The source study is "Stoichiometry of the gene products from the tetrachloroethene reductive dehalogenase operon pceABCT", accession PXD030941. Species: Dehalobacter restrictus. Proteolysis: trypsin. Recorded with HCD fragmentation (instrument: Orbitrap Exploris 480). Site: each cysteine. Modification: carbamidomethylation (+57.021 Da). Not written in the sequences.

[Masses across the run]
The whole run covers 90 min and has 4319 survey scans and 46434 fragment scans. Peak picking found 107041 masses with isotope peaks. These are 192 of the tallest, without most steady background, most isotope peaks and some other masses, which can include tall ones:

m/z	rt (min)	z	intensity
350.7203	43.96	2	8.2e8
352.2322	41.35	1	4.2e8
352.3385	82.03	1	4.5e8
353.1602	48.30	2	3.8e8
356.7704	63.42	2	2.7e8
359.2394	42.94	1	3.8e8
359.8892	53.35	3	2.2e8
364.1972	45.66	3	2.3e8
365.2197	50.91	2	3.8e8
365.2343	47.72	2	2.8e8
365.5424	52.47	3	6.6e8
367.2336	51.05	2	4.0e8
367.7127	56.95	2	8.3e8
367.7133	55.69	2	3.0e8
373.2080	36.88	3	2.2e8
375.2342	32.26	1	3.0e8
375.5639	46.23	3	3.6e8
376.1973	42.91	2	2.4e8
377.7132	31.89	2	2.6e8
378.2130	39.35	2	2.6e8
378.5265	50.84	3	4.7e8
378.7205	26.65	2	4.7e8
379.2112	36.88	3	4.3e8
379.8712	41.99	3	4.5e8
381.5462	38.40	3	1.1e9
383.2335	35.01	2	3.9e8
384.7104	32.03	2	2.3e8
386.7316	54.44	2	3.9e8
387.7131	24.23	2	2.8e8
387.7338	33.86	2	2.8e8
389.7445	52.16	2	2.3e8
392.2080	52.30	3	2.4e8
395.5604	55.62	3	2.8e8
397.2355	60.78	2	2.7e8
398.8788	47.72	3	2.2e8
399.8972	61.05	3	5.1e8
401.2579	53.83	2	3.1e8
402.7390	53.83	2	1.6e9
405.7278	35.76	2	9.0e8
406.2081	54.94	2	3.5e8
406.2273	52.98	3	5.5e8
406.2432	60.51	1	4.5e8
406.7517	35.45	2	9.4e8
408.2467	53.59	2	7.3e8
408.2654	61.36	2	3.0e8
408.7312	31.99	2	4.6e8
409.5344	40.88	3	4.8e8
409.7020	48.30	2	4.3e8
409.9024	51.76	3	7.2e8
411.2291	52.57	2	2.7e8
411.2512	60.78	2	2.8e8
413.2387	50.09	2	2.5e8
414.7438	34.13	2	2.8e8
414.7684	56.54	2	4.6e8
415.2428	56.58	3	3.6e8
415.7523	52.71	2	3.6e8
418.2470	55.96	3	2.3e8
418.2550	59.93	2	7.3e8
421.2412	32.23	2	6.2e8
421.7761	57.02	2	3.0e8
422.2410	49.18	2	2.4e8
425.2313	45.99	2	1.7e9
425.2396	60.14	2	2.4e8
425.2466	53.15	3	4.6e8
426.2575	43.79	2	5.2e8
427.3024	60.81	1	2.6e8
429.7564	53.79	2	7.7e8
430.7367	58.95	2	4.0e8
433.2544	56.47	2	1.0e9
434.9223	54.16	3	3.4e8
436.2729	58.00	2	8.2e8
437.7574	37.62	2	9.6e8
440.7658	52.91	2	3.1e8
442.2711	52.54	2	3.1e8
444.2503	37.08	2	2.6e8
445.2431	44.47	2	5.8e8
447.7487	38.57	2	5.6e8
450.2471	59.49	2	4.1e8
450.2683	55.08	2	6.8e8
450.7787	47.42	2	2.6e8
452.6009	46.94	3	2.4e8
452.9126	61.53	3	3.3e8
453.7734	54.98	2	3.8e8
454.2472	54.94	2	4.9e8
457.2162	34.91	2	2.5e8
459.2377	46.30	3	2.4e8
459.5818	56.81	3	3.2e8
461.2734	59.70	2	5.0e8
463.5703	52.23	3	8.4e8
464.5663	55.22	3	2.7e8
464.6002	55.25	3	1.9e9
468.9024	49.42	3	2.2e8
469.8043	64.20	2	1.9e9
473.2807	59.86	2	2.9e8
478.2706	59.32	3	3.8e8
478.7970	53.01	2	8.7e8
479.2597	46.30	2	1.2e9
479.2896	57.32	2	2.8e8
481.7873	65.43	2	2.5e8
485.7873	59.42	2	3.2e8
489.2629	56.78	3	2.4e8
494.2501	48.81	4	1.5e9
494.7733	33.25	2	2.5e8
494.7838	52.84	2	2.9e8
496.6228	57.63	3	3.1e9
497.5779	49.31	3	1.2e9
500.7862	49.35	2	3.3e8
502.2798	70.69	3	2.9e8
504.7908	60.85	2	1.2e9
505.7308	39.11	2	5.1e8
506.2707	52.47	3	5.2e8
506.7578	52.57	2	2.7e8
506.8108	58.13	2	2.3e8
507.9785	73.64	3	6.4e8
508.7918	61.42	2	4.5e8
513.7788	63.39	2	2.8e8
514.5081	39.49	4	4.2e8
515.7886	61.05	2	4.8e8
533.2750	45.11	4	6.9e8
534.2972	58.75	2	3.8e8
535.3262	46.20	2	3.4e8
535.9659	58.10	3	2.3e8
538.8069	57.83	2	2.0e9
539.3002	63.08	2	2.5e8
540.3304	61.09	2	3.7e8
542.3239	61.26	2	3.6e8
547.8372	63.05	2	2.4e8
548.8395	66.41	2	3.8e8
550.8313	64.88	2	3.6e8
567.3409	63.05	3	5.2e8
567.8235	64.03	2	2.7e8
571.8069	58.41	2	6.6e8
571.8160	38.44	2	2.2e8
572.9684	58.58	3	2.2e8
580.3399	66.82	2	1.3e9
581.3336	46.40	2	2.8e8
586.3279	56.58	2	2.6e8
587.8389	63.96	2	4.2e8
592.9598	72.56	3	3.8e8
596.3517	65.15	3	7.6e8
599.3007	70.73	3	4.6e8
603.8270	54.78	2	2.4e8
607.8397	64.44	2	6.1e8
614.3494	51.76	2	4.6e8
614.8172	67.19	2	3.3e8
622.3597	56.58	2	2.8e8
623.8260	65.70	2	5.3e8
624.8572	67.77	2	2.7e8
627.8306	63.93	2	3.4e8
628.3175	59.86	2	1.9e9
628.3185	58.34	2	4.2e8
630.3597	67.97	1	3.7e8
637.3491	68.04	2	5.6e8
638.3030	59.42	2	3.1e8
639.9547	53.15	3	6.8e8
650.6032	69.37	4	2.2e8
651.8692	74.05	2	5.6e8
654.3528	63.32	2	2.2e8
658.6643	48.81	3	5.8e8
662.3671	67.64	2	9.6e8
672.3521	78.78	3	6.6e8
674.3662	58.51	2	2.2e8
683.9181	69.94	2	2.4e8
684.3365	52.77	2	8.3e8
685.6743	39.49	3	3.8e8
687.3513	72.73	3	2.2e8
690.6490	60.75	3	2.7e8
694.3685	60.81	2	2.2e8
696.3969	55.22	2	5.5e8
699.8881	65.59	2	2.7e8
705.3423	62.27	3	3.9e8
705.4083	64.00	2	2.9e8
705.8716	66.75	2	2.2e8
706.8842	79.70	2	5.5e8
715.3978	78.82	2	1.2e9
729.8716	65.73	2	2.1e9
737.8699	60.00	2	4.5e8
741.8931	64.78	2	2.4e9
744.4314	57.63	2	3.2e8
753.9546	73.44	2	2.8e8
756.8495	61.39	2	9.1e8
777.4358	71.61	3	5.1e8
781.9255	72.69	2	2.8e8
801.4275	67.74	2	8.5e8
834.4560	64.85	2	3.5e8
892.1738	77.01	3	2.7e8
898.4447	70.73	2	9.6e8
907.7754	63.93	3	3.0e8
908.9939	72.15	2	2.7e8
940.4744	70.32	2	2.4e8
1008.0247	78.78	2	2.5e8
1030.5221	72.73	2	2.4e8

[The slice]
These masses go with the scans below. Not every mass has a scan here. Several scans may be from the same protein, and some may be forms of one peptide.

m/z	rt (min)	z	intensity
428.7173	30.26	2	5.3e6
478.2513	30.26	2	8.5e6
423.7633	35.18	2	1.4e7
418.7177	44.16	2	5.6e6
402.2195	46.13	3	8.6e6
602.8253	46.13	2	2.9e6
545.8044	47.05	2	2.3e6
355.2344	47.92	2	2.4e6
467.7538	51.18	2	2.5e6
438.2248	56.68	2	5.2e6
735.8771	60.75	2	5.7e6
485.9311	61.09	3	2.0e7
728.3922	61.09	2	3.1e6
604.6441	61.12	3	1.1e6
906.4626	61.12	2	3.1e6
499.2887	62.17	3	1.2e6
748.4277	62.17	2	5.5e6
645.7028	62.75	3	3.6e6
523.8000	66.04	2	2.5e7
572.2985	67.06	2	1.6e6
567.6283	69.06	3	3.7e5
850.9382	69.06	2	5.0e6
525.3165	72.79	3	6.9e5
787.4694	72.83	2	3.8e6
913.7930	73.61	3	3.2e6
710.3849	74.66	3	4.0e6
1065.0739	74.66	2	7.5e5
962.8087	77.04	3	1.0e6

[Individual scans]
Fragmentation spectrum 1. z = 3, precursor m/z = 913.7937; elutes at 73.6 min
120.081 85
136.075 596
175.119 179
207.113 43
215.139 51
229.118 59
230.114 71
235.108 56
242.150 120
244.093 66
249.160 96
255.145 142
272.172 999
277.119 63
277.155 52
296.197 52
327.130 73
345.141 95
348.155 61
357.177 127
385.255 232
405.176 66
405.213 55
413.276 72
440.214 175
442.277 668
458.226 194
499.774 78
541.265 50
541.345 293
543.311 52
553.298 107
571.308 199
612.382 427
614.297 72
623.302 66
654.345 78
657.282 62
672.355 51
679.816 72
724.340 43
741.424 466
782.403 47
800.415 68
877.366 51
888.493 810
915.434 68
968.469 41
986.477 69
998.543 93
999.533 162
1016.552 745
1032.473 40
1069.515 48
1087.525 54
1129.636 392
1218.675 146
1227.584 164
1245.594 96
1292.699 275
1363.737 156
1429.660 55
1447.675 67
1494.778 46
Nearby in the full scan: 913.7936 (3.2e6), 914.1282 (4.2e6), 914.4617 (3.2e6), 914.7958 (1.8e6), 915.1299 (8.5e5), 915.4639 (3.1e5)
Top candidate: IDQTLTQDATGTMAYLQFEAVGIPR
ID confidence: 99%
Source protein: Aconitate hydratase (GQ588_09295, A0A857DHP5)
Identified fragments:
120.081	imm. F
136.075	imm. Y
175.119	y1
207.113	internal-AY-CO
215.139	internal-TL
229.118	b2
230.114	internal-QT
235.108	internal-AY
242.150	internal-LQ
244.093	internal-DQ
249.160	internal-YL-CO
255.145	y2-NH3
272.172	y2
277.119	internal-FE
277.155	internal-YL
327.130	internal-DQT-H2O
345.141	internal-DQT
348.155	internal-FEA
357.177	b3
385.255	y3
405.176	internal-QFE
405.213	internal-YLQ
440.214	b4-H2O
442.277	y4
458.226	b4
499.774	y9-H2O²⁺
541.345	y5
543.311	a5
553.298	b5-H2O
571.308	b5
612.382	y6
654.345	b6-H2O
672.355	b6
741.424	y7
782.403	b7-H2O
800.415	b7
888.493	y8
915.434	b8
968.469	b9-H2O
986.477	b9
998.543	y9-H2O
999.533	y9-NH3
1016.552	y9
1069.515	b10-H2O
1087.525	b10
1129.636	y10
1227.584	b12-H2O
1245.594	b12
1292.699	y11
1363.737	y12
1429.660	b14-H2O
1447.675	b14
1494.778	y13

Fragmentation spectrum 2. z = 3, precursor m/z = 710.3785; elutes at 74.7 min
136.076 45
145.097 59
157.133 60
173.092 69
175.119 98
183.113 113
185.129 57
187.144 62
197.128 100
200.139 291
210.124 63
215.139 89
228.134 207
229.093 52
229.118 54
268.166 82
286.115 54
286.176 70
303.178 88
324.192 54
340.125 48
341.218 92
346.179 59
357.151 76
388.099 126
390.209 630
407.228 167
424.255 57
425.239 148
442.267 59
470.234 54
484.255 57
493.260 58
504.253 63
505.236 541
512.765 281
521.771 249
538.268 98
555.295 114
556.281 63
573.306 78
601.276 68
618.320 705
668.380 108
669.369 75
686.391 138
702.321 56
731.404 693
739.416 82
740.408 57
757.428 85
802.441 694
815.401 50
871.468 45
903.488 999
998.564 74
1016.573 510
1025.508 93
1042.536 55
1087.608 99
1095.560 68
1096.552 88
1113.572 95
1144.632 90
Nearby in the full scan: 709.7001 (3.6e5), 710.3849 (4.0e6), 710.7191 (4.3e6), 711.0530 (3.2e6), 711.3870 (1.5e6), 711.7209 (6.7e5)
Top candidate: QVLTMLANNGALTALLDSGAR
ID confidence: 90%
Source protein: Aconitate hydratase (GQ588_09295, A0A857DHP5)
Identified fragments:
145.097	internal-TA-CO
157.133	internal-LA-CO
173.092	internal-TA
175.119	y1
185.129	internal-LA
187.144	internal-LT-CO
197.128	internal-LT-H2O
200.139	a2
210.124	b2-H2O
215.139	internal-LT
228.134	b2
229.093	internal-NN
229.118	internal-LD
268.166	internal-ALT-H2O
286.115	internal-NNG
286.176	internal-ALT
303.178	y3
324.192	b3-NH3
341.218	b3
346.179	internal-LTM
357.151	internal-ANNG
390.209	y4
424.255	b4-H2O
425.239	b4-NH3
442.267	b4
505.236	y5
555.295	b5-H2O
556.281	b5-NH3
573.306	b5
618.320	y6
668.380	b6-H2O
669.369	b6-NH3
686.391	b6
731.404	y7
739.416	b7-H2O
740.408	b7-NH3
757.428	b7
802.441	y8
871.468	b8
903.488	y9
998.564	y10-H2O
1016.573	y10
1025.508	b10-NH3
1042.536	b10
1087.608	y11
1095.560	b11-H2O
1096.552	b11-NH3
1113.572	b11
1144.632	y12

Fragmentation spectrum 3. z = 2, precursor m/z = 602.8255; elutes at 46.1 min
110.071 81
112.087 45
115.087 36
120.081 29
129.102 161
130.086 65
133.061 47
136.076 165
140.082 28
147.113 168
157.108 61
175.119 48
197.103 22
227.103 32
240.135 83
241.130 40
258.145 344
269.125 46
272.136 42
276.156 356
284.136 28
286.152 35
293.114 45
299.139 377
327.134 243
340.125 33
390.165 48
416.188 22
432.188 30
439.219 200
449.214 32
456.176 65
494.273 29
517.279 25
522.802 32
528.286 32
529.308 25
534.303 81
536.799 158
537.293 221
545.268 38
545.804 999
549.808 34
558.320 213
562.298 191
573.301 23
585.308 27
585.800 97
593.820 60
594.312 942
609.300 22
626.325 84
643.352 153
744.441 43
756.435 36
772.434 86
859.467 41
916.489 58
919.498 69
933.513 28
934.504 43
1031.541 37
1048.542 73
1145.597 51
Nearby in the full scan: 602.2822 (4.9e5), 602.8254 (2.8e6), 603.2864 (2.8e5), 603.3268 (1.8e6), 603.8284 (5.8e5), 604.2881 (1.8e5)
Top candidate: REYIPLSGRN
ID confidence: 99%
Source protein: Citrate synthase (GQ588_13430, A0A857DME7)
Identified fragments:
112.087	imm. R-NH3
133.061	y1
136.076	imm. Y
240.135	internal-LSG-H2O
258.145	internal-LSG
269.125	b2-NH3
272.136	y2-NH3
286.152	b2
416.188	y4-NH3
432.188	b3-NH3
449.214	b3
528.286	y5-H2O
534.303	a4
536.799	b9²⁺
545.268	b4-NH3
562.298	b4
593.820	prec-H2O²⁺
594.312	prec-NH3²⁺
626.325	y6-NH3
643.352	y6
744.441	a6
756.435	y7
772.434	b6
859.467	b7
916.489	b8
919.498	y8
1048.542	y9

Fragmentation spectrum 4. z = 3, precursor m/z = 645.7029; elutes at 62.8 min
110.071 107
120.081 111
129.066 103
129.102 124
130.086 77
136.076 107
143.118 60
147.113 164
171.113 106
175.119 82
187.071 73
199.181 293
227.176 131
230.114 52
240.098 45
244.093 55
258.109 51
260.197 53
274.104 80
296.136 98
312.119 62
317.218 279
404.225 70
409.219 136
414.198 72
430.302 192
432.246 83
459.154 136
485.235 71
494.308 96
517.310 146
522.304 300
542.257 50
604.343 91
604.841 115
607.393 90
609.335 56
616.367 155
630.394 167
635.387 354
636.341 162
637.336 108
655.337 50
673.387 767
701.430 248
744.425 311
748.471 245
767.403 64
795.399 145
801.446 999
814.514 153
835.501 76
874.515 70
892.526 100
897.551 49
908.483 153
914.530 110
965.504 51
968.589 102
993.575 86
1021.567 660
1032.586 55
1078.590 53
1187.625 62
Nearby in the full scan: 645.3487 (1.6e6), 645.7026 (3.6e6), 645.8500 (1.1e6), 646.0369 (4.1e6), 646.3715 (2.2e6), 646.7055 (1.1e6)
Top candidate: ILSAHLISGELGAGGEIGIK
ID confidence: 99%
Source protein: Aconitate hydratase (GQ588_09295, A0A857DHP5)
Identified fragments:
110.071	imm. H
129.066	internal-GA
129.102	y1-H2O
130.086	y1-NH3
143.118	internal-LG-CO
147.113	y1
171.113	internal-LG
187.071	internal-GE
199.181	a2
227.176	b2
244.093	internal-GGE
260.197	y2
274.104	internal-SGE
296.136	internal-SAH
317.218	y3
409.219	internal-LSAH
430.302	y4
494.308	a5
522.304	b5
607.393	a6
616.367	y6
635.387	b6
673.387	y7
744.425	y8
748.471	b7
801.446	y9
835.501	b8
874.515	b9-H2O
892.526	b9
914.530	y10
993.575	a10
1021.567	b10
1187.625	y13
Probably mixed in: QEAM(+15.99)LAILTGAR (2+, m/z 645.35): y1 175.119, b2 258.109, y4 404.225, y5 517.310, y6 630.394, y7 701.430, y8 814.514, y10 1032.586

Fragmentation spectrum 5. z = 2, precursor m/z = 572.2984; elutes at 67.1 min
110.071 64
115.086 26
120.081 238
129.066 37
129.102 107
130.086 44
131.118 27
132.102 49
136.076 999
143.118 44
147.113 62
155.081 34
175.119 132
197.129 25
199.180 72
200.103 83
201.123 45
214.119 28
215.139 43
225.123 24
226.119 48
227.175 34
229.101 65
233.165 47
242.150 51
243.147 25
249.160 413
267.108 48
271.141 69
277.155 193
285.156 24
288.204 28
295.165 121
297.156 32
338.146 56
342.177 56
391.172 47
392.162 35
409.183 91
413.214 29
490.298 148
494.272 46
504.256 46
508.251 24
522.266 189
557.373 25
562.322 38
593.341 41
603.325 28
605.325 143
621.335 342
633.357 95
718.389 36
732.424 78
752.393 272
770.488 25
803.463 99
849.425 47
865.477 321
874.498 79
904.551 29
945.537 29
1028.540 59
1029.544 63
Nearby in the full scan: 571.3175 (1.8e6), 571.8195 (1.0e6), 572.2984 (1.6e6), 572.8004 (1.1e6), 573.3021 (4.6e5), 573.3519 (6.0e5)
Top candidate: EHAALVPMYL
ID confidence: 99%
Source protein: Aconitate hydratase (GQ588_09295, A0A857DHP5)
Identified fragments:
110.071	imm. H
132.102	y1
136.076	imm. Y
267.108	b2
277.155	y2-H2O
295.165	y2
338.146	b3
391.172	b4-H2O
392.162	internal-PMY
409.183	b4
494.272	a5
504.256	b5-H2O
522.266	b5
593.341	a6
603.325	b6-H2O
621.335	b6
718.389	b7
849.425	b8

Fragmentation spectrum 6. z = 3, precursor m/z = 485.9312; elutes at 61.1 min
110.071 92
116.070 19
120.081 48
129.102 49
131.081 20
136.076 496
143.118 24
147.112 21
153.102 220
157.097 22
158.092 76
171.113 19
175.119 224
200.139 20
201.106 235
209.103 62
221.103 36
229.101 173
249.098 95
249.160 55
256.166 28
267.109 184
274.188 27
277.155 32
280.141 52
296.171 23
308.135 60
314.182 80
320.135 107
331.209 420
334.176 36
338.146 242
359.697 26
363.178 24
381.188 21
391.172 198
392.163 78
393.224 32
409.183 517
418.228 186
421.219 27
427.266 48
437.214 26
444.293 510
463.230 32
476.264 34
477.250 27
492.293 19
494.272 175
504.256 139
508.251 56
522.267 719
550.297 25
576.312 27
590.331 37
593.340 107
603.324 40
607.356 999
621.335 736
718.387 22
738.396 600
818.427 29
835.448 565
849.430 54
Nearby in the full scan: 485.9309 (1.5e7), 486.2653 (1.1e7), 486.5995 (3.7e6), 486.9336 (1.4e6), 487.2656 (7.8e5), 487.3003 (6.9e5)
Relative to scan 5, the neutral mass is about 312.19 Da heavier. Shared peaks include scan 5's b2, b3, b4, b5, b6, b7 and b8. Shifted by that mass: scan 5's y1 to 444.293 (y4 here), y2 to 607.356 (y5 here).
Top candidate: EHAALVPMYLGVR
ID confidence: 99%
Source protein: Aconitate hydratase (GQ588_09295, A0A857DHP5)
Identified fragments:
110.071	imm. H
129.102	internal-GV-CO
136.076	imm. Y
143.118	internal-LG-CO
157.097	internal-GV
158.092	y1-NH3
171.113	internal-LG
175.119	y1
201.106	internal-PM-CO
209.103	internal-HA
229.101	internal-PM
249.098	b2-H2O
249.160	internal-YL-CO
256.166	internal-AAL
267.109	b2
274.188	y2
277.155	internal-YL
280.141	internal-HAA
314.182	y3-NH3
320.135	b3-H2O
331.209	y3
334.176	internal-YLG
338.146	b3
359.697	b7²⁺
381.188	a4
391.172	b4-H2O
392.163	internal-PMY
393.224	internal-HAAL
409.183	b4
418.228	y7²⁺
427.266	y4-NH3
444.293	y4
494.272	a5
504.256	b5-H2O
522.267	b5
590.331	y5-NH3
593.340	a6
603.324	b6-H2O
607.356	y5
621.335	b6
718.387	b7
738.396	y6
818.427	y7-NH3
835.448	y7
849.430	b8

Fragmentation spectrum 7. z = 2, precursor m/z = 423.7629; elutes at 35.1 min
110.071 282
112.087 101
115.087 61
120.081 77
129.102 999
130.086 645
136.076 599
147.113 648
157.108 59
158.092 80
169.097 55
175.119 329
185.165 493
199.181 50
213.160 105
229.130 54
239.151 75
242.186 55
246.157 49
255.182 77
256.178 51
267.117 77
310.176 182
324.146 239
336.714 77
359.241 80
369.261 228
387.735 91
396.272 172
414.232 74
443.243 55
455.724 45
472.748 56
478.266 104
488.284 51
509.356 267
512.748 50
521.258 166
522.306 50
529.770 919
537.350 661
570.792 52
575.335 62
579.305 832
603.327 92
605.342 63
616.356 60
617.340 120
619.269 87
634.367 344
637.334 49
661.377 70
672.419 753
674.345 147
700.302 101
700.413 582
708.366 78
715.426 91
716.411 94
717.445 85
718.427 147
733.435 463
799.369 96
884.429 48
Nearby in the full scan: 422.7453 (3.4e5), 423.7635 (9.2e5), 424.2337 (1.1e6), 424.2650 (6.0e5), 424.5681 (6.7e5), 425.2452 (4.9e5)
Top candidate: IVRPAYK
ID confidence: 99%
Source protein: Citrate synthase (GQ588_13430, A0A857DME7)
Identified fragments:
112.087	imm. R-NH3
129.102	y1-H2O
130.086	y1-NH3
136.076	imm. Y
147.113	y1
169.097	internal-PA
185.165	a2
213.160	b2
256.178	internal-VR
310.176	y2
369.261	b3
478.266	y4
509.356	a5
537.350	b5
617.340	y5-NH3
634.367	y5
672.419	a6
700.413	b6
716.411	y6-NH3
733.435	y6

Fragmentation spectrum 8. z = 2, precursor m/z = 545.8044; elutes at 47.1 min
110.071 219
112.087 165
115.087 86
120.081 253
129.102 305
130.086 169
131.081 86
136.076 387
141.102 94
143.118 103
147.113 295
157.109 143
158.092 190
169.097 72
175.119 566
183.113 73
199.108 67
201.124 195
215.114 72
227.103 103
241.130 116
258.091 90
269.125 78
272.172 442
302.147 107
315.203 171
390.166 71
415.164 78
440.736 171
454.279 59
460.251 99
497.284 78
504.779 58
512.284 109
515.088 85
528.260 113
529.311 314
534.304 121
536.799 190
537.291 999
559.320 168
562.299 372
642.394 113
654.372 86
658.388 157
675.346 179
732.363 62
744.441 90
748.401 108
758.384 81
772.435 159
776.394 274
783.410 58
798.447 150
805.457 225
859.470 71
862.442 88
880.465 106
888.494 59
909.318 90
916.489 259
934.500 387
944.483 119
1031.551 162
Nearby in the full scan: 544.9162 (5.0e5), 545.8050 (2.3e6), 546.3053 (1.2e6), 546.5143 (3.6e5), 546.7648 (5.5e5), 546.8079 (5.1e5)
Compared with scan 3, the neutral mass is about 114.04 Da lighter. Recurring here: scan 3's b4, b6, b7 and b8. Moved by the same mass: scan 3's y6 to 529.311 (y5 here), y7 to 642.394 (y6 here), y8 to 805.457 (y7 here), y9 to 934.500 (y8 here).
Top candidate: REYIPLSGR
ID confidence: 99%
Source protein: Citrate synthase (GQ588_13430, A0A857DME7)
Identified fragments:
112.087	imm. R-NH3
136.076	imm. Y
157.109	y1-H2O
158.092	y1-NH3
175.119	y1
183.113	internal-LS-H2O
201.124	internal-LS
215.114	y2-NH3
269.125	b2-NH3
302.147	y3-NH3
512.284	y5-NH3
529.311	y5
534.304	a4
536.799	prec-H2O²⁺
537.291	prec-NH3²⁺
562.299	b4
642.394	y6
744.441	a6
772.435	b6
805.457	y7
859.470	b7
888.494	a8
916.489	b8
934.500	y8
Probably mixed in: RFELETPAK (2+, m/z 545.80): y1 147.113, y3 315.203, b5 675.346, b6 776.394, b8 944.483

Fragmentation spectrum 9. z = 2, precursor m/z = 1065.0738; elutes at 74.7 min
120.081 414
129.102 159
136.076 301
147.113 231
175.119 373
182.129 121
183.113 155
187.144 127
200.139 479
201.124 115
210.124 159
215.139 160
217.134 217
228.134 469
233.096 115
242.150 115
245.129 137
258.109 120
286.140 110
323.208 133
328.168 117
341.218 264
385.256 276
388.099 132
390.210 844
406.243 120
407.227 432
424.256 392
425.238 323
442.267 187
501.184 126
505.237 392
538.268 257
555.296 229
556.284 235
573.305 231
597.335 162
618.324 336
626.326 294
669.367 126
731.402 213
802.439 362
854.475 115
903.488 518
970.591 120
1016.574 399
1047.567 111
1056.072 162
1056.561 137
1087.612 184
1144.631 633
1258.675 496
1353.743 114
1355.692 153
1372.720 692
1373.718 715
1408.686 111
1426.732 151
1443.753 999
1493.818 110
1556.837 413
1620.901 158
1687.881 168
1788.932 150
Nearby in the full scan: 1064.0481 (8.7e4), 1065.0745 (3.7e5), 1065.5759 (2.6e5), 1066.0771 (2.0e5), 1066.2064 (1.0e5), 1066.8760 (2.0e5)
Same neutral mass as scan 2, at another charge and at about the same time. The peaks in common include that scan's y5, y6, y7, y8, y9, y10, y11 and y12.
Top candidate: QVLTMLANNGALTALLDSGAR
ID confidence: 99%
Source protein: Aconitate hydratase (GQ588_09295, A0A857DHP5)
Identified fragments:
175.119	y1
187.144	internal-LT-CO
200.139	a2
210.124	b2-H2O
215.139	internal-LT
228.134	b2
233.096	internal-TM
242.150	internal-GAL
323.208	b3-H2O
341.218	b3
390.210	y4
424.256	b4-H2O
425.238	b4-NH3
442.267	b4
505.237	y5
555.296	b5-H2O
556.284	b5-NH3
573.305	b5
618.324	y6
669.367	b6-NH3
731.402	y7
802.439	y8
903.488	y9
1016.574	y10
1056.072	prec-H2O²⁺
1056.561	prec-NH3²⁺
1087.612	y11
1144.631	y12
1258.675	y13
1355.692	y14-NH3
1372.720	y14
1373.718	y14 13C
1426.732	y15-NH3
1443.753	y15
1493.818	b15-H2O
1556.837	y16
1687.881	y17
1788.932	y18

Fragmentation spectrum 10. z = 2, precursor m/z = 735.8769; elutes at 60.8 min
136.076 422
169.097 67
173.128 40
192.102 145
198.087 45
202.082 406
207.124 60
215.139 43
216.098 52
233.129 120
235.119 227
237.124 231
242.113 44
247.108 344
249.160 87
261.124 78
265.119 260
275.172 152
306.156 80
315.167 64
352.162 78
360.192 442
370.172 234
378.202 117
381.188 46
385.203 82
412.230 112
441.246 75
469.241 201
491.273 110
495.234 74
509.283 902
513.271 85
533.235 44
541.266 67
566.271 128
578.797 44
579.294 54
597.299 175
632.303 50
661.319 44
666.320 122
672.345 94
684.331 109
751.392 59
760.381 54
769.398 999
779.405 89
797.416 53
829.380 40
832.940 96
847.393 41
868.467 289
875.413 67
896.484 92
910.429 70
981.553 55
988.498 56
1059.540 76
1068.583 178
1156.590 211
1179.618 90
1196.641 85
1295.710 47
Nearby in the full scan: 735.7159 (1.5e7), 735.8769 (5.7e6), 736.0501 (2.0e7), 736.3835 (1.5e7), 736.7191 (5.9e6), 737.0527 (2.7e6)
Top candidate: SNIPALSEYVYSK
ID confidence: 90%
Source protein: Aconitate hydratase (GQ588_09295, A0A857DHP5)
Identified fragments:
136.076	imm. Y
202.082	b2
315.167	b3
578.797	y10²⁺
579.294	y10²⁺ 13C
875.413	y7
988.498	y8
1059.540	y9
1156.590	y10
Probably mixed in: YTIYPGSQVQSIVPYPHAGK (3+, m/z 735.72): b2 265.119, y3 275.172, b3 378.202, y4 412.230, y5 509.283, b4 541.266, y6 672.345, y7 769.398, y8 868.467, b8 910.429, y9 981.553, y10 1068.583, y11 1196.641, y12 1295.710

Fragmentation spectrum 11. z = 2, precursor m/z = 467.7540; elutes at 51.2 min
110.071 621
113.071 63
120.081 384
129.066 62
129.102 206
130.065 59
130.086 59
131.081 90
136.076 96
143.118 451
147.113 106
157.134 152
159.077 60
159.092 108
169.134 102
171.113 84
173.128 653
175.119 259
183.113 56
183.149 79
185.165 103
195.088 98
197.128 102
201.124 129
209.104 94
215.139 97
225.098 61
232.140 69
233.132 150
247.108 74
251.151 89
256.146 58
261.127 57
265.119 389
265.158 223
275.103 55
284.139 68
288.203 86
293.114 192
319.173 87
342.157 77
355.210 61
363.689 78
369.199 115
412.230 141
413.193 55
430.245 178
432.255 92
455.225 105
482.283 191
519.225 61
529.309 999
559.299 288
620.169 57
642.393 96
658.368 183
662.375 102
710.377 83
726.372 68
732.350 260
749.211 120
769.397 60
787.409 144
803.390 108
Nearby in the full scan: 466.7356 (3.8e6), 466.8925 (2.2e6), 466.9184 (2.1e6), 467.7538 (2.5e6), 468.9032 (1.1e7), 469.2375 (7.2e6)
Compared with scan 8, the neutral mass is about 156.10 Da lighter. Shared peaks include that scan's y1, y5 and y6.
Top candidate: EYIPLSGR
ID confidence: 95%
Source protein: Citrate synthase (GQ588_13430, A0A857DME7)
Identified fragments:
136.076	imm. Y
175.119	y1
232.140	y2
265.119	a2
265.158	y5²⁺
275.103	b2-H2O
293.114	b2
319.173	y3
432.255	y4
529.309	y5
642.393	y6

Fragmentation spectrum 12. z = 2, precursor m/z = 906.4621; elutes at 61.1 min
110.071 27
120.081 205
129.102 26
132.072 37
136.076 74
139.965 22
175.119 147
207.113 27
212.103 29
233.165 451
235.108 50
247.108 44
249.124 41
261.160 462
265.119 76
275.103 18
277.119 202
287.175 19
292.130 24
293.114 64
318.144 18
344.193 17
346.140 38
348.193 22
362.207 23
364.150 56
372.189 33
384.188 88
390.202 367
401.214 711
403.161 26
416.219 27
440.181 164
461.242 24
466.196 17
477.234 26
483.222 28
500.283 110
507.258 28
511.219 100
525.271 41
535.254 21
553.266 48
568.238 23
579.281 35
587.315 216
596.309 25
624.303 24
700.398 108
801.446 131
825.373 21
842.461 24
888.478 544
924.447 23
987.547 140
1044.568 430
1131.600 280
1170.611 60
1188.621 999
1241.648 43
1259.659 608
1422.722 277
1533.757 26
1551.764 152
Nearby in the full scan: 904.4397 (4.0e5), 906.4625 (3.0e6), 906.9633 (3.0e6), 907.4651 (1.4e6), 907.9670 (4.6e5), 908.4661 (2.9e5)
Top candidate: IFEYAGSGVSTLSVPER
ID confidence: 99%
Source protein: Aconitate hydratase (GQ588_09295, A0A857DHP5)
Identified fragments:
120.081	imm. F
136.076	imm. Y
175.119	y1
207.113	internal-YA-CO
233.165	a2
235.108	internal-YA
249.124	internal-FE-CO
261.160	b2
265.119	internal-EY-CO
275.103	internal-EY-H2O
277.119	internal-FE
292.130	internal-YAG
293.114	internal-EY
346.140	internal-EYA-H2O
362.207	a3
364.150	internal-EYA
372.189	b3-H2O
384.188	y3-NH3
390.202	b3
401.214	y3
440.181	internal-FEY
500.283	y4
511.219	internal-FEYA
525.271	a4
535.254	b4-H2O
553.266	b4
587.315	y5
596.309	a5
624.303	b5
700.398	y6
801.446	y7
825.373	b8
888.478	y8
924.447	b9
987.547	y9
1044.568	y10
1131.600	y11
1170.611	y12-H2O
1188.621	y12
1241.648	y13-H2O
1259.659	y13
1422.722	y14
1533.757	y15-H2O
1551.764	y15

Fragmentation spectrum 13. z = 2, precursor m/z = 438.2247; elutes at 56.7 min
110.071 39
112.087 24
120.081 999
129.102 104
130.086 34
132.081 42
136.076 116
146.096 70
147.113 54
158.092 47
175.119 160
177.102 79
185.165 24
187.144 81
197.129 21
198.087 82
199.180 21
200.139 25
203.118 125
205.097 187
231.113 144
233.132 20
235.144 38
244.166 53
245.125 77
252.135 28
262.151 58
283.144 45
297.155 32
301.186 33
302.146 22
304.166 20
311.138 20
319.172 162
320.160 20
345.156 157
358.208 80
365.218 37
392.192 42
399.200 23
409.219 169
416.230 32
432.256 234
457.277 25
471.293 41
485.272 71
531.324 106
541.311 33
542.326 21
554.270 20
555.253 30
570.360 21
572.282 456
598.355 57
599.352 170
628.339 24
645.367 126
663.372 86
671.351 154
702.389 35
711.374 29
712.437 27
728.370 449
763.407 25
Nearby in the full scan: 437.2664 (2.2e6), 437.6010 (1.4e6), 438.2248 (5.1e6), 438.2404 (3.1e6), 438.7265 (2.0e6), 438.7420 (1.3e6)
Top candidate: FGVYFSR
ID confidence: 99%
Source protein: Aconitate hydratase (GQ588_09295, A0A857DHP5)
Identified fragments:
112.087	imm. R-NH3
120.081	imm. F
136.076	imm. Y
158.092	y1-NH3
175.119	y1
177.102	a2
205.097	b2
245.125	y2-NH3
262.151	y2
283.144	internal-YF-CO
304.166	b3
311.138	internal-YF
320.160	internal-GVY
392.192	y3-NH3
409.219	y3
554.270	y4-H2O
555.253	y4-NH3
572.282	y4
671.351	y5
728.370	y6

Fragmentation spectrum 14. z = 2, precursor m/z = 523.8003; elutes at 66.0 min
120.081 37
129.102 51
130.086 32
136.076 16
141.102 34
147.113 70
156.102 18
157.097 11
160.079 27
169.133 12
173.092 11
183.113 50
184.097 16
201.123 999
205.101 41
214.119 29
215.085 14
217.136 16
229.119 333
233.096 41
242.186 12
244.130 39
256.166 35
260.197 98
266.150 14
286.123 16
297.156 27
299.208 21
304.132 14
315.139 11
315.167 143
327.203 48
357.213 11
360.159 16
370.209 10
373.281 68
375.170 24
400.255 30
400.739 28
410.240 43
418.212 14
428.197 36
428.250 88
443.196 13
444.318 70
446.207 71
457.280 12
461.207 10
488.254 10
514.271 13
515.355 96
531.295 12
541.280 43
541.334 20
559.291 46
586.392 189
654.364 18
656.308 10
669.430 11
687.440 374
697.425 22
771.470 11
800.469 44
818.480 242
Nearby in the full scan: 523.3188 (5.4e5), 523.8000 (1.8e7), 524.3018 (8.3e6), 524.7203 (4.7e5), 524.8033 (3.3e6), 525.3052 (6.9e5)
Top candidate: DLMTAAAILK
ID confidence: 99%
Source protein: Aconitate hydratase (GQ588_09295, A0A857DHP5)
Identified fragments:
129.102	y1-H2O
130.086	y1-NH3
147.113	y1
173.092	internal-TA
201.123	a2
205.101	internal-MT-CO
214.119	internal-AAA
215.085	internal-MT-H2O
229.119	b2
233.096	internal-MT
242.186	y2-H2O
244.130	internal-TAA
256.166	internal-AAI
260.197	y2
286.123	internal-MTA-H2O
304.132	internal-MTA
315.167	internal-TAAA
327.203	internal-AAAI
360.159	b3
373.281	y3
375.170	internal-MTAA
400.739	y8-H2O²⁺
443.196	b4-H2O
444.318	y4
457.280	y9-H2O²⁺
461.207	b4
515.355	y5
586.392	y6
656.308	b7-H2O
669.430	y7-H2O
687.440	y7
800.469	y8-H2O
818.480	y8

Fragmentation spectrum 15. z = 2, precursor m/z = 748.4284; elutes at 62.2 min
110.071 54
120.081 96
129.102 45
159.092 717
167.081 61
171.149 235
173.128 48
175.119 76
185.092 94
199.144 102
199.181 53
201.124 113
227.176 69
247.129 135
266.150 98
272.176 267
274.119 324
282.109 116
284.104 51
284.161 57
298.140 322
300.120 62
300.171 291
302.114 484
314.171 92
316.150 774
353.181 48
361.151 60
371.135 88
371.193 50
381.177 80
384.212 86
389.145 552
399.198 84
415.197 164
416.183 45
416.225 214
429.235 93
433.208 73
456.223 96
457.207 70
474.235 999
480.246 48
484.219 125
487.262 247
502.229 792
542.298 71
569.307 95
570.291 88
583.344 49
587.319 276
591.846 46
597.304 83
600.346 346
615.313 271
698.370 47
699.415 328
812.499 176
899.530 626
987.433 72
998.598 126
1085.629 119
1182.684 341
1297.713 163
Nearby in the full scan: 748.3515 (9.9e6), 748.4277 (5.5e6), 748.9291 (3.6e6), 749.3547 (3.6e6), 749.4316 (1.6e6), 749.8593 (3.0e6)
Top candidate: VVDPSVSLVIAPGSR
ID confidence: 99%
Source protein: Aconitate hydratase (GQ588_09295, A0A857DHP5)
Identified fragments:
171.149	a2
175.119	y1
199.144	b2
266.150	internal-PSV-H2O
282.109	internal-DPS-H2O
284.161	internal-PSV
300.120	internal-DPS
314.171	b3
371.193	internal-PSVS
399.198	y4-NH3
416.225	y4
480.246	b5-H2O
487.262	y5
583.344	internal-PSVSLV
591.846	y12²⁺
600.346	y6
699.415	y7
812.499	y8
899.530	y9
998.598	y10
1085.629	y11
1182.684	y12
1297.713	y13

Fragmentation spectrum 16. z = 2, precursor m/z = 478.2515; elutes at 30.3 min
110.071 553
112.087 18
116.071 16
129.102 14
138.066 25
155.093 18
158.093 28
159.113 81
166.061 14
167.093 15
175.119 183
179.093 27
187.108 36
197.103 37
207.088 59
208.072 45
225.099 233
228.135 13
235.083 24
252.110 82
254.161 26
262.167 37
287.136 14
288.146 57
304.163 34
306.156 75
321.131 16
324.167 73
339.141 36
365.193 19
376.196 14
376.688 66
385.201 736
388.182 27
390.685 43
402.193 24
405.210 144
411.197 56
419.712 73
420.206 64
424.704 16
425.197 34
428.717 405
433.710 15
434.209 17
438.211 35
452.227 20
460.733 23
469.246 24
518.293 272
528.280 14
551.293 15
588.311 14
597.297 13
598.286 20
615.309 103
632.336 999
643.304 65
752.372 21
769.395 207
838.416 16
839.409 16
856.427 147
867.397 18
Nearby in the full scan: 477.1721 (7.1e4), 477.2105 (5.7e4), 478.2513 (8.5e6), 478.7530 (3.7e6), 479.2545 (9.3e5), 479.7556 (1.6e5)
Top candidate: VSHNLTER
ID confidence: 99%
Source protein: Aconitate hydratase (GQ588_09295, A0A857DHP5)
Identified fragments:
110.071	imm. H
112.087	imm. R-NH3
158.093	y1-NH3
159.113	a2
175.119	y1
187.108	b2
197.103	internal-SH-CO
207.088	internal-SH-H2O
225.099	internal-SH
228.135	internal-NL
252.110	internal-HN
287.136	y2-NH3
304.163	y2
306.156	b3-H2O
321.131	internal-SHN-H2O
324.167	b3
339.141	internal-SHN
365.193	internal-HNL
376.196	y6-H2O²⁺
376.688	y6-NH3²⁺
385.201	y6²⁺
388.182	y3-NH3
405.210	y3
419.712	y7-H2O²⁺
428.717	y7²⁺
438.211	b4
452.227	internal-SHNL
469.246	prec-H2O²⁺
518.293	y4
551.293	b5
615.309	y5-NH3
632.336	y5
752.372	y6-NH3
769.395	y6
838.416	y7-H2O
856.427	y7

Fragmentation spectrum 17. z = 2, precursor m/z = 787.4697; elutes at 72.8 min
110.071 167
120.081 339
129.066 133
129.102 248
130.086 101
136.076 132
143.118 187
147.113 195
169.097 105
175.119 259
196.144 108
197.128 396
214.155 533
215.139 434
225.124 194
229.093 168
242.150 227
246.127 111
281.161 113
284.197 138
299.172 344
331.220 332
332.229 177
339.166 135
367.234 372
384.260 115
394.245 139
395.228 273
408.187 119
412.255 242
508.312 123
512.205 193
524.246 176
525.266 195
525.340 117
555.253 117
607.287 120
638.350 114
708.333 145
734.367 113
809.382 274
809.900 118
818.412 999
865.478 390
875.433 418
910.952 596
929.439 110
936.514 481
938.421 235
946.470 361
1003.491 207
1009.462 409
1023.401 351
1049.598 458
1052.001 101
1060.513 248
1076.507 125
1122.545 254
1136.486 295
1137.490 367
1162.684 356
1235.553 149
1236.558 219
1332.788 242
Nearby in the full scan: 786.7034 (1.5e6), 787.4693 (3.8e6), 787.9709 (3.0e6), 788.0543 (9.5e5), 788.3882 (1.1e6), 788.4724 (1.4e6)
Top candidate: QIGIILAGGLLNYTK
ID confidence: 99%
Source protein: Aconitate hydratase (GQ588_09295, A0A857DHP5)
Identified fragments:
129.102	y1-H2O
130.086	y1-NH3
136.076	imm. Y
147.113	y1
214.155	a2
225.124	b2-NH3
242.150	b2
281.161	b3-H2O
284.197	internal-IGI
299.172	b3
384.260	a4
394.245	b4-H2O
395.228	b4-NH3
412.255	b4
508.312	b5-NH3
525.266	y4
525.340	b5
638.350	y5
865.478	y8
936.514	y9
1049.598	y10
1162.684	y11
1332.788	y13

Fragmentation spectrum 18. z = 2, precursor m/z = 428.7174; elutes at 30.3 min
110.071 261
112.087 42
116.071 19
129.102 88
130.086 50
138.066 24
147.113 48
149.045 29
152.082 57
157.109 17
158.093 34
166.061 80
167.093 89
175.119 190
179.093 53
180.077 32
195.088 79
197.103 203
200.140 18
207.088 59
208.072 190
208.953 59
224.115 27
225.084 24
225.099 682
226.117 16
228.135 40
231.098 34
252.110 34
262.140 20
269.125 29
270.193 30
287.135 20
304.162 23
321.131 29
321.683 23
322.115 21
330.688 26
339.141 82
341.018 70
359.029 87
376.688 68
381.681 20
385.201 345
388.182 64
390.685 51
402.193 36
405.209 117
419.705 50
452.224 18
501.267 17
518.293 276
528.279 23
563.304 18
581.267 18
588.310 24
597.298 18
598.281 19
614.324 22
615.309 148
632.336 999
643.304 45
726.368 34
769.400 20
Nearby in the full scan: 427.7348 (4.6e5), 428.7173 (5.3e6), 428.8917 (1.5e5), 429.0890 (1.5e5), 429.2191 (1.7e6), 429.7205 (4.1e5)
Against scan 16, this peptide measures about 99.07 Da lighter. The two peak together, so the shorter may have broken off the longer in the ion source. Shared peaks include scan 16's y1, y2, y3, y4, y5, y6 and y6²⁺. Moved by the same mass: that scan's b3 to 225.099 (b2 here), b4 to 339.141 (b3 here), b5 to 452.224 (b4 here).
Top candidate: SHNLTER
ID confidence: 99%
Source protein: Aconitate hydratase (GQ588_09295, A0A857DHP5)
Identified fragments:
110.071	imm. H
112.087	imm. R-NH3
157.109	y1-H2O
158.093	y1-NH3
175.119	y1
197.103	a2
200.140	internal-NL-CO
207.088	b2-H2O
224.115	internal-HN-CO
225.099	b2
228.135	internal-NL
231.098	internal-TE
252.110	internal-HN
287.135	y2-NH3
304.162	y2
321.131	b3-H2O
322.115	b3-NH3
339.141	b3
376.688	y6-NH3²⁺
385.201	y6²⁺
388.182	y3-NH3
405.209	y3
452.224	b4
501.267	y4-NH3
518.293	y4
614.324	y5-H2O
615.309	y5-NH3
632.336	y5
769.400	y6

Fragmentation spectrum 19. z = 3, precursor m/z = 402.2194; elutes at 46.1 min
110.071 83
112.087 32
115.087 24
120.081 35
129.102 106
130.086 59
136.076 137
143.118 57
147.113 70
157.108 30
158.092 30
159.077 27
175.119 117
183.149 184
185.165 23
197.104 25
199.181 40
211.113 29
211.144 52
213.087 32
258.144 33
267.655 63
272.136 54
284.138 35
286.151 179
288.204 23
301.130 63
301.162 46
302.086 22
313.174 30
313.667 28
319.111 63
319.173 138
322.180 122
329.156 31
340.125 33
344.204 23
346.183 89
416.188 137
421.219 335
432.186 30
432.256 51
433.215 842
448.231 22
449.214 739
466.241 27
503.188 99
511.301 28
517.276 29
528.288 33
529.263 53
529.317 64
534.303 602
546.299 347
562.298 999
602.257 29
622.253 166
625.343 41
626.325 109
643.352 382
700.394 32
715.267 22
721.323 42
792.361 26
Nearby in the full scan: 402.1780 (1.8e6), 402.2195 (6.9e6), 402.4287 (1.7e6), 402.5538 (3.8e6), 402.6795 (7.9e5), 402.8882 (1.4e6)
Same neutral mass as scan 3, in a different charge state and at about the same time. The peaks in common include scan 3's b2, b3, b4 and y6.
Top candidate: REYIPLSGRN
ID confidence: 99%
Source protein: Citrate synthase (GQ588_13430, A0A857DME7)
Identified fragments:
112.087	imm. R-NH3
136.076	imm. Y
183.149	internal-IP-CO
211.144	internal-IP
258.144	internal-LSG
272.136	y2-NH3
286.151	b2
301.162	internal-SGR
313.174	y6-H2O²⁺
313.667	y6-NH3²⁺
322.180	y6²⁺
329.156	y3-NH3
346.183	y3
416.188	y4-NH3
421.219	a3
432.186	b3-NH3
433.215	y4
449.214	b3
511.301	internal-PLSGR
528.288	y5-H2O
534.303	a4
546.299	y5
562.298	b4
625.343	y6-H2O
626.325	y6-NH3
643.352	y6

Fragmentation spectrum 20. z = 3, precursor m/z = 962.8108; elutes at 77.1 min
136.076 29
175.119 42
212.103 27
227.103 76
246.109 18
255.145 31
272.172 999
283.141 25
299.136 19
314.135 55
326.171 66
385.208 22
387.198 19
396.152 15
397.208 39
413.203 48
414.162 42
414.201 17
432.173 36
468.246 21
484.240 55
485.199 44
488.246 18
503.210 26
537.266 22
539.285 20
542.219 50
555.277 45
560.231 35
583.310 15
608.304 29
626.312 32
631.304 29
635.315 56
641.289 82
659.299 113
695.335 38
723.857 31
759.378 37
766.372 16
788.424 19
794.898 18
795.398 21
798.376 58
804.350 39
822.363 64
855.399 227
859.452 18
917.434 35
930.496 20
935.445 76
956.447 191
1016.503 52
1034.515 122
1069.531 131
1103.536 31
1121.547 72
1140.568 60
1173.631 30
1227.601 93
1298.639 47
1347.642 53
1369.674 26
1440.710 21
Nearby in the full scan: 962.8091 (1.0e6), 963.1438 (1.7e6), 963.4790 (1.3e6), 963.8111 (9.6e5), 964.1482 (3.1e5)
Top candidate: SGTADAGVYLVSPEVAAASALTGYFTDPR
ID confidence: 99%
Source protein: Aconitate hydratase (GQ588_09295, A0A857DHP5)
Identified fragments:
136.076	imm. Y
175.119	y1
227.103	internal-PE
246.109	b3
255.145	y2-NH3
272.172	y2
299.136	b4-H2O
314.135	internal-SPE
326.171	internal-PEV
387.198	y3
397.208	internal-PEVA
413.203	internal-VSPE
414.162	b5-H2O
432.173	b5
468.246	internal-PEVAA
485.199	b6-H2O
488.246	y4
503.210	b6
539.285	internal-PEVAAA
542.219	b7-H2O
560.231	b7
631.304	a8
635.315	y5
641.289	b8-H2O
659.299	b8
798.376	y6
804.350	b9-H2O
822.363	b9
855.399	y7
917.434	b10-H2O
935.445	b10
956.447	y8
1016.503	b11-H2O
1034.515	b11
1069.531	y9
1103.536	b12-H2O
1121.547	b12
1140.568	y10
1227.601	y11
1298.639	y12
1347.642	b14
1369.674	y13
1440.710	y14

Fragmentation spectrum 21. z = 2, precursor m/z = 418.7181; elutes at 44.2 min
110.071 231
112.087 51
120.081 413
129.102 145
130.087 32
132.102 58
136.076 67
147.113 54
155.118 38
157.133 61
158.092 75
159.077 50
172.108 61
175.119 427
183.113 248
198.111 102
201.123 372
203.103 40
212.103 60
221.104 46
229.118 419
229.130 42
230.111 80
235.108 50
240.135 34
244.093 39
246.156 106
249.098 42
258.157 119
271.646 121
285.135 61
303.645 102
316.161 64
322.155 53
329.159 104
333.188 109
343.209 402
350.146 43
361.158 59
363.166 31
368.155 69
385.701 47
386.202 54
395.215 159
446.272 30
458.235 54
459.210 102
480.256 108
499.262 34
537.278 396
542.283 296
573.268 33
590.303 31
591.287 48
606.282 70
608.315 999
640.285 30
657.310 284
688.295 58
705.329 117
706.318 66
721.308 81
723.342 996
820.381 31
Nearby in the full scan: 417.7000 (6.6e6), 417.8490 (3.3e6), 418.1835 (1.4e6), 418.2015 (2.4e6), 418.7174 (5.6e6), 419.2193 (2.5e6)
Top candidate: IDAGFSAR
ID confidence: 99%
Source protein: Aconitate hydratase (GQ588_09295, A0A857DHP5)
Identified fragments:
112.087	imm. R-NH3
120.081	imm. F
158.092	y1-NH3
159.077	internal-SA
175.119	y1
201.123	a2
229.118	b2
229.130	y2-NH3
235.108	internal-FS
244.093	internal-DAG
246.156	y2
316.161	y3-NH3
333.188	y3
363.166	internal-AGFS
480.256	y4
537.278	y5
573.268	b6-H2O
590.303	y6-H2O
608.315	y6
705.329	y7-H2O
706.318	y7-NH3
723.342	y7

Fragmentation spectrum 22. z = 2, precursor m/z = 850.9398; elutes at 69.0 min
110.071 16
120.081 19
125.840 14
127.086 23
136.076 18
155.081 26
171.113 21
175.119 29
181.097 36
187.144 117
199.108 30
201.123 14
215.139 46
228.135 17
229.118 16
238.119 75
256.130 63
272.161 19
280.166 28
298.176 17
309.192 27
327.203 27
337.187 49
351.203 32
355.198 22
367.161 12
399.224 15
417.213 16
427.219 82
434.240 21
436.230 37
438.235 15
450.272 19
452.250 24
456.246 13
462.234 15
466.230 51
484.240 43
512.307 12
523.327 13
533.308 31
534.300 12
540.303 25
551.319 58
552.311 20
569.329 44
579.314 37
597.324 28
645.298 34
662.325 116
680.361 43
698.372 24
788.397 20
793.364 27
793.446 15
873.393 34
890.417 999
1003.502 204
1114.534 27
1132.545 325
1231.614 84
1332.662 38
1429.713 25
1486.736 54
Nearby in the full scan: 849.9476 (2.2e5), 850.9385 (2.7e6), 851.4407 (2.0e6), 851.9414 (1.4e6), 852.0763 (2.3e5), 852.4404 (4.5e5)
Top candidate: TLGPTVEIPMPENFR
ID confidence: 99%
Source protein: Aconitate hydratase (GQ588_09295, A0A857DHP5)
Identified fragments:
120.081	imm. F
127.086	internal-GP-CO
155.081	internal-GP
171.113	internal-LG
175.119	y1
181.097	internal-PT-H2O
187.144	a2
199.108	internal-PT
201.123	internal-TV
215.139	b2
229.118	internal-VE
238.119	internal-GPT-H2O
256.130	internal-GPT
272.161	b3
280.166	internal-PTV-H2O
298.176	internal-PTV
351.203	b4-H2O
355.198	internal-GPTV
427.219	internal-PTVE
436.230	y3
452.250	b5-H2O
540.303	internal-PTVEI
551.319	b6-H2O
569.329	b6
645.298	y5-NH3
662.325	y5
680.361	b7-H2O
698.372	b7
793.364	y6
793.446	b8-H2O
873.393	y7-NH3
890.417	y7
1003.502	y8
1114.534	y9-H2O
1132.545	y9
1231.614	y10
1332.662	y11
1429.713	y12
1486.736	y13

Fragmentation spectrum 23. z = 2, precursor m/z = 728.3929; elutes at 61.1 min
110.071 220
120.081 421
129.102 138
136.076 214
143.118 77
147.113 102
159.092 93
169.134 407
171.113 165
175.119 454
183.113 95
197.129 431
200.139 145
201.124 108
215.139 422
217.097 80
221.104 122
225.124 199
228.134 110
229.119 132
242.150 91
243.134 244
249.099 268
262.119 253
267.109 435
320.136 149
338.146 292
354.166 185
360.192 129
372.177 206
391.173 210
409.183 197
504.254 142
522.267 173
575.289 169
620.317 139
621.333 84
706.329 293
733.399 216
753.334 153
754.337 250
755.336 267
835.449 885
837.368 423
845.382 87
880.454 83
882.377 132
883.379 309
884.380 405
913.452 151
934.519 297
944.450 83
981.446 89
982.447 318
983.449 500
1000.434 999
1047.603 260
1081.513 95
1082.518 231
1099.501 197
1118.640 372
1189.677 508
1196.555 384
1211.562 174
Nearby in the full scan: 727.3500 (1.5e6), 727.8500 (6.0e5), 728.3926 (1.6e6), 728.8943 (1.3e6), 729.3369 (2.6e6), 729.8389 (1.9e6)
Same neutral mass as scan 6, in a different charge state and at about the same time. The peaks in common include that scan's b2, b3, b4, b5, b6, y1 and y7.
Top candidate: EHAALVPMYLGVR
ID confidence: 99%
Source protein: Aconitate hydratase (GQ588_09295, A0A857DHP5)
Identified fragments:
110.071	imm. H
136.076	imm. Y
175.119	y1
249.099	b2-H2O
267.109	b2
320.136	b3-H2O
338.146	b3
391.173	b4-H2O
409.183	b4
504.254	b5-H2O
522.267	b5
621.333	b6
835.449	y7
934.519	y8
1047.603	y9
1118.640	y10
1189.677	y11
Probably mixed in: FNPVYMMANSGAR (2+, m/z 729.34): b2 262.119, y6 575.289, y7 706.329, y8 837.368, b7 883.379, y9 1000.434, y10 1099.501, y11 1196.555

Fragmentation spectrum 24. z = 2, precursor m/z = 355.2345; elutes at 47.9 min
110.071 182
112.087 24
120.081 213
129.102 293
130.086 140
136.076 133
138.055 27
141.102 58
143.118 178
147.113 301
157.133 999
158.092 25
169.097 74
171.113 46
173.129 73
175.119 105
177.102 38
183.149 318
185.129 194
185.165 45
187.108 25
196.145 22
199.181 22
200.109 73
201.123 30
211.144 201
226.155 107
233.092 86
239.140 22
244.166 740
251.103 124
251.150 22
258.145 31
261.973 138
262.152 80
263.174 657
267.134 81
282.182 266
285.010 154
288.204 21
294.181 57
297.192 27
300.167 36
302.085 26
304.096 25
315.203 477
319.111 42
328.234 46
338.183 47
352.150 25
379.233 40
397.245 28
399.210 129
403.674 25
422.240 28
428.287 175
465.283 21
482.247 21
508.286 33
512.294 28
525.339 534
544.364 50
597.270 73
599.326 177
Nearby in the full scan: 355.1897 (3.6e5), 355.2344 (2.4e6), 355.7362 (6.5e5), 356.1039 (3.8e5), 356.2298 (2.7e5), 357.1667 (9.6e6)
Top candidate: ALPIAPK
ID confidence: 75%
Also possible: something unlisted, 25%
Source protein: Aconitate hydratase (GQ588_09295, A0A857DHP5), if the peptide is right
Identified fragments:
129.102	y1-H2O
130.086	y1-NH3
141.102	internal-AP-CO
147.113	y1
157.133	a2
169.097	internal-AP
183.149	internal-LP-CO
185.129	b2
211.144	internal-LP
226.155	y2-H2O
244.166	y2
263.174	y5²⁺
282.182	b3
297.192	y3-H2O
315.203	y3
379.233	internal-PIAP
428.287	y4
525.339	y5

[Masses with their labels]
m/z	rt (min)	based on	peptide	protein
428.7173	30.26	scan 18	SHNLTER	Aconitate hydratase (A0A857DHP5)
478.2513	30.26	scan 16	VSHNLTER	Aconitate hydratase (A0A857DHP5)
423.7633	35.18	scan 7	IVRPAYK	Citrate synthase (A0A857DME7)
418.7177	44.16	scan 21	IDAGFSAR	Aconitate hydratase (A0A857DHP5)
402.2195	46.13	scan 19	REYIPLSGRN	Citrate synthase (A0A857DME7)
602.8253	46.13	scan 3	REYIPLSGRN	Citrate synthase (A0A857DME7)
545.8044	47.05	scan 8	REYIPLSGR	Citrate synthase (A0A857DME7)
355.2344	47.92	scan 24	ALPIAPK (uncertain)	Aconitate hydratase (A0A857DHP5), if the peptide is right
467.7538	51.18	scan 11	EYIPLSGR	Citrate synthase (A0A857DME7)
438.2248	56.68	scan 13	FGVYFSR	Aconitate hydratase (A0A857DHP5)
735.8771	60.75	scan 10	SNIPALSEYVYSK	Aconitate hydratase (A0A857DHP5)
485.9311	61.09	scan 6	EHAALVPMYLGVR	Aconitate hydratase (A0A857DHP5)
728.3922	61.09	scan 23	EHAALVPMYLGVR	Aconitate hydratase (A0A857DHP5)
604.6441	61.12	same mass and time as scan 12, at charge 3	IFEYAGSGVSTLSVPER	Aconitate hydratase (A0A857DHP5)
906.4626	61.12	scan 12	IFEYAGSGVSTLSVPER	Aconitate hydratase (A0A857DHP5)
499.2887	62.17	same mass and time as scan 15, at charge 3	VVDPSVSLVIAPGSR	Aconitate hydratase (A0A857DHP5)
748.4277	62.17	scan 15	VVDPSVSLVIAPGSR	Aconitate hydratase (A0A857DHP5)
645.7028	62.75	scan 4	ILSAHLISGELGAGGEIGIK	Aconitate hydratase (A0A857DHP5)
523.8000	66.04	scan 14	DLMTAAAILK	Aconitate hydratase (A0A857DHP5)
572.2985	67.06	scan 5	EHAALVPMYL	Aconitate hydratase (A0A857DHP5)
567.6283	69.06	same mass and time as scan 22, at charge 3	TLGPTVEIPMPENFR	Aconitate hydratase (A0A857DHP5)
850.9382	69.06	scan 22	TLGPTVEIPMPENFR	Aconitate hydratase (A0A857DHP5)
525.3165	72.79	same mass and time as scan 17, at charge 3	QIGIILAGGLLNYTK	Aconitate hydratase (A0A857DHP5)
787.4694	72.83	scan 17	QIGIILAGGLLNYTK	Aconitate hydratase (A0A857DHP5)
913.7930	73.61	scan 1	IDQTLTQDATGTMAYLQFEAVGIPR	Aconitate hydratase (A0A857DHP5)
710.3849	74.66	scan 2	QVLTMLANNGALTALLDSGAR	Aconitate hydratase (A0A857DHP5)
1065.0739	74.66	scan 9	QVLTMLANNGALTALLDSGAR	Aconitate hydratase (A0A857DHP5)
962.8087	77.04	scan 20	SGTADAGVYLVSPEVAAASALTGYFTDPR	Aconitate hydratase (A0A857DHP5)

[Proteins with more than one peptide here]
- Scans 1, 2, 4, 5, 6, 9, 10, 12, 13, 14, 15, 16, 17, 18, 20, 21, 22 and 23: 16 peptides of Aconitate hydratase (GQ588_09295, A0A857DHP5). These scans cover residues 9-53, 88-94, 191-207, 304-313, 316-351, 385-428, 492-512, 534-546 and 614-636 of its 640 residues. Scan 24 may belong here too.
- Scans 3, 7, 8, 11 and 19: 4 peptides of Citrate synthase (GQ588_13430, A0A857DME7). These scans cover residues 438-444 and 450-459 of its 459 residues.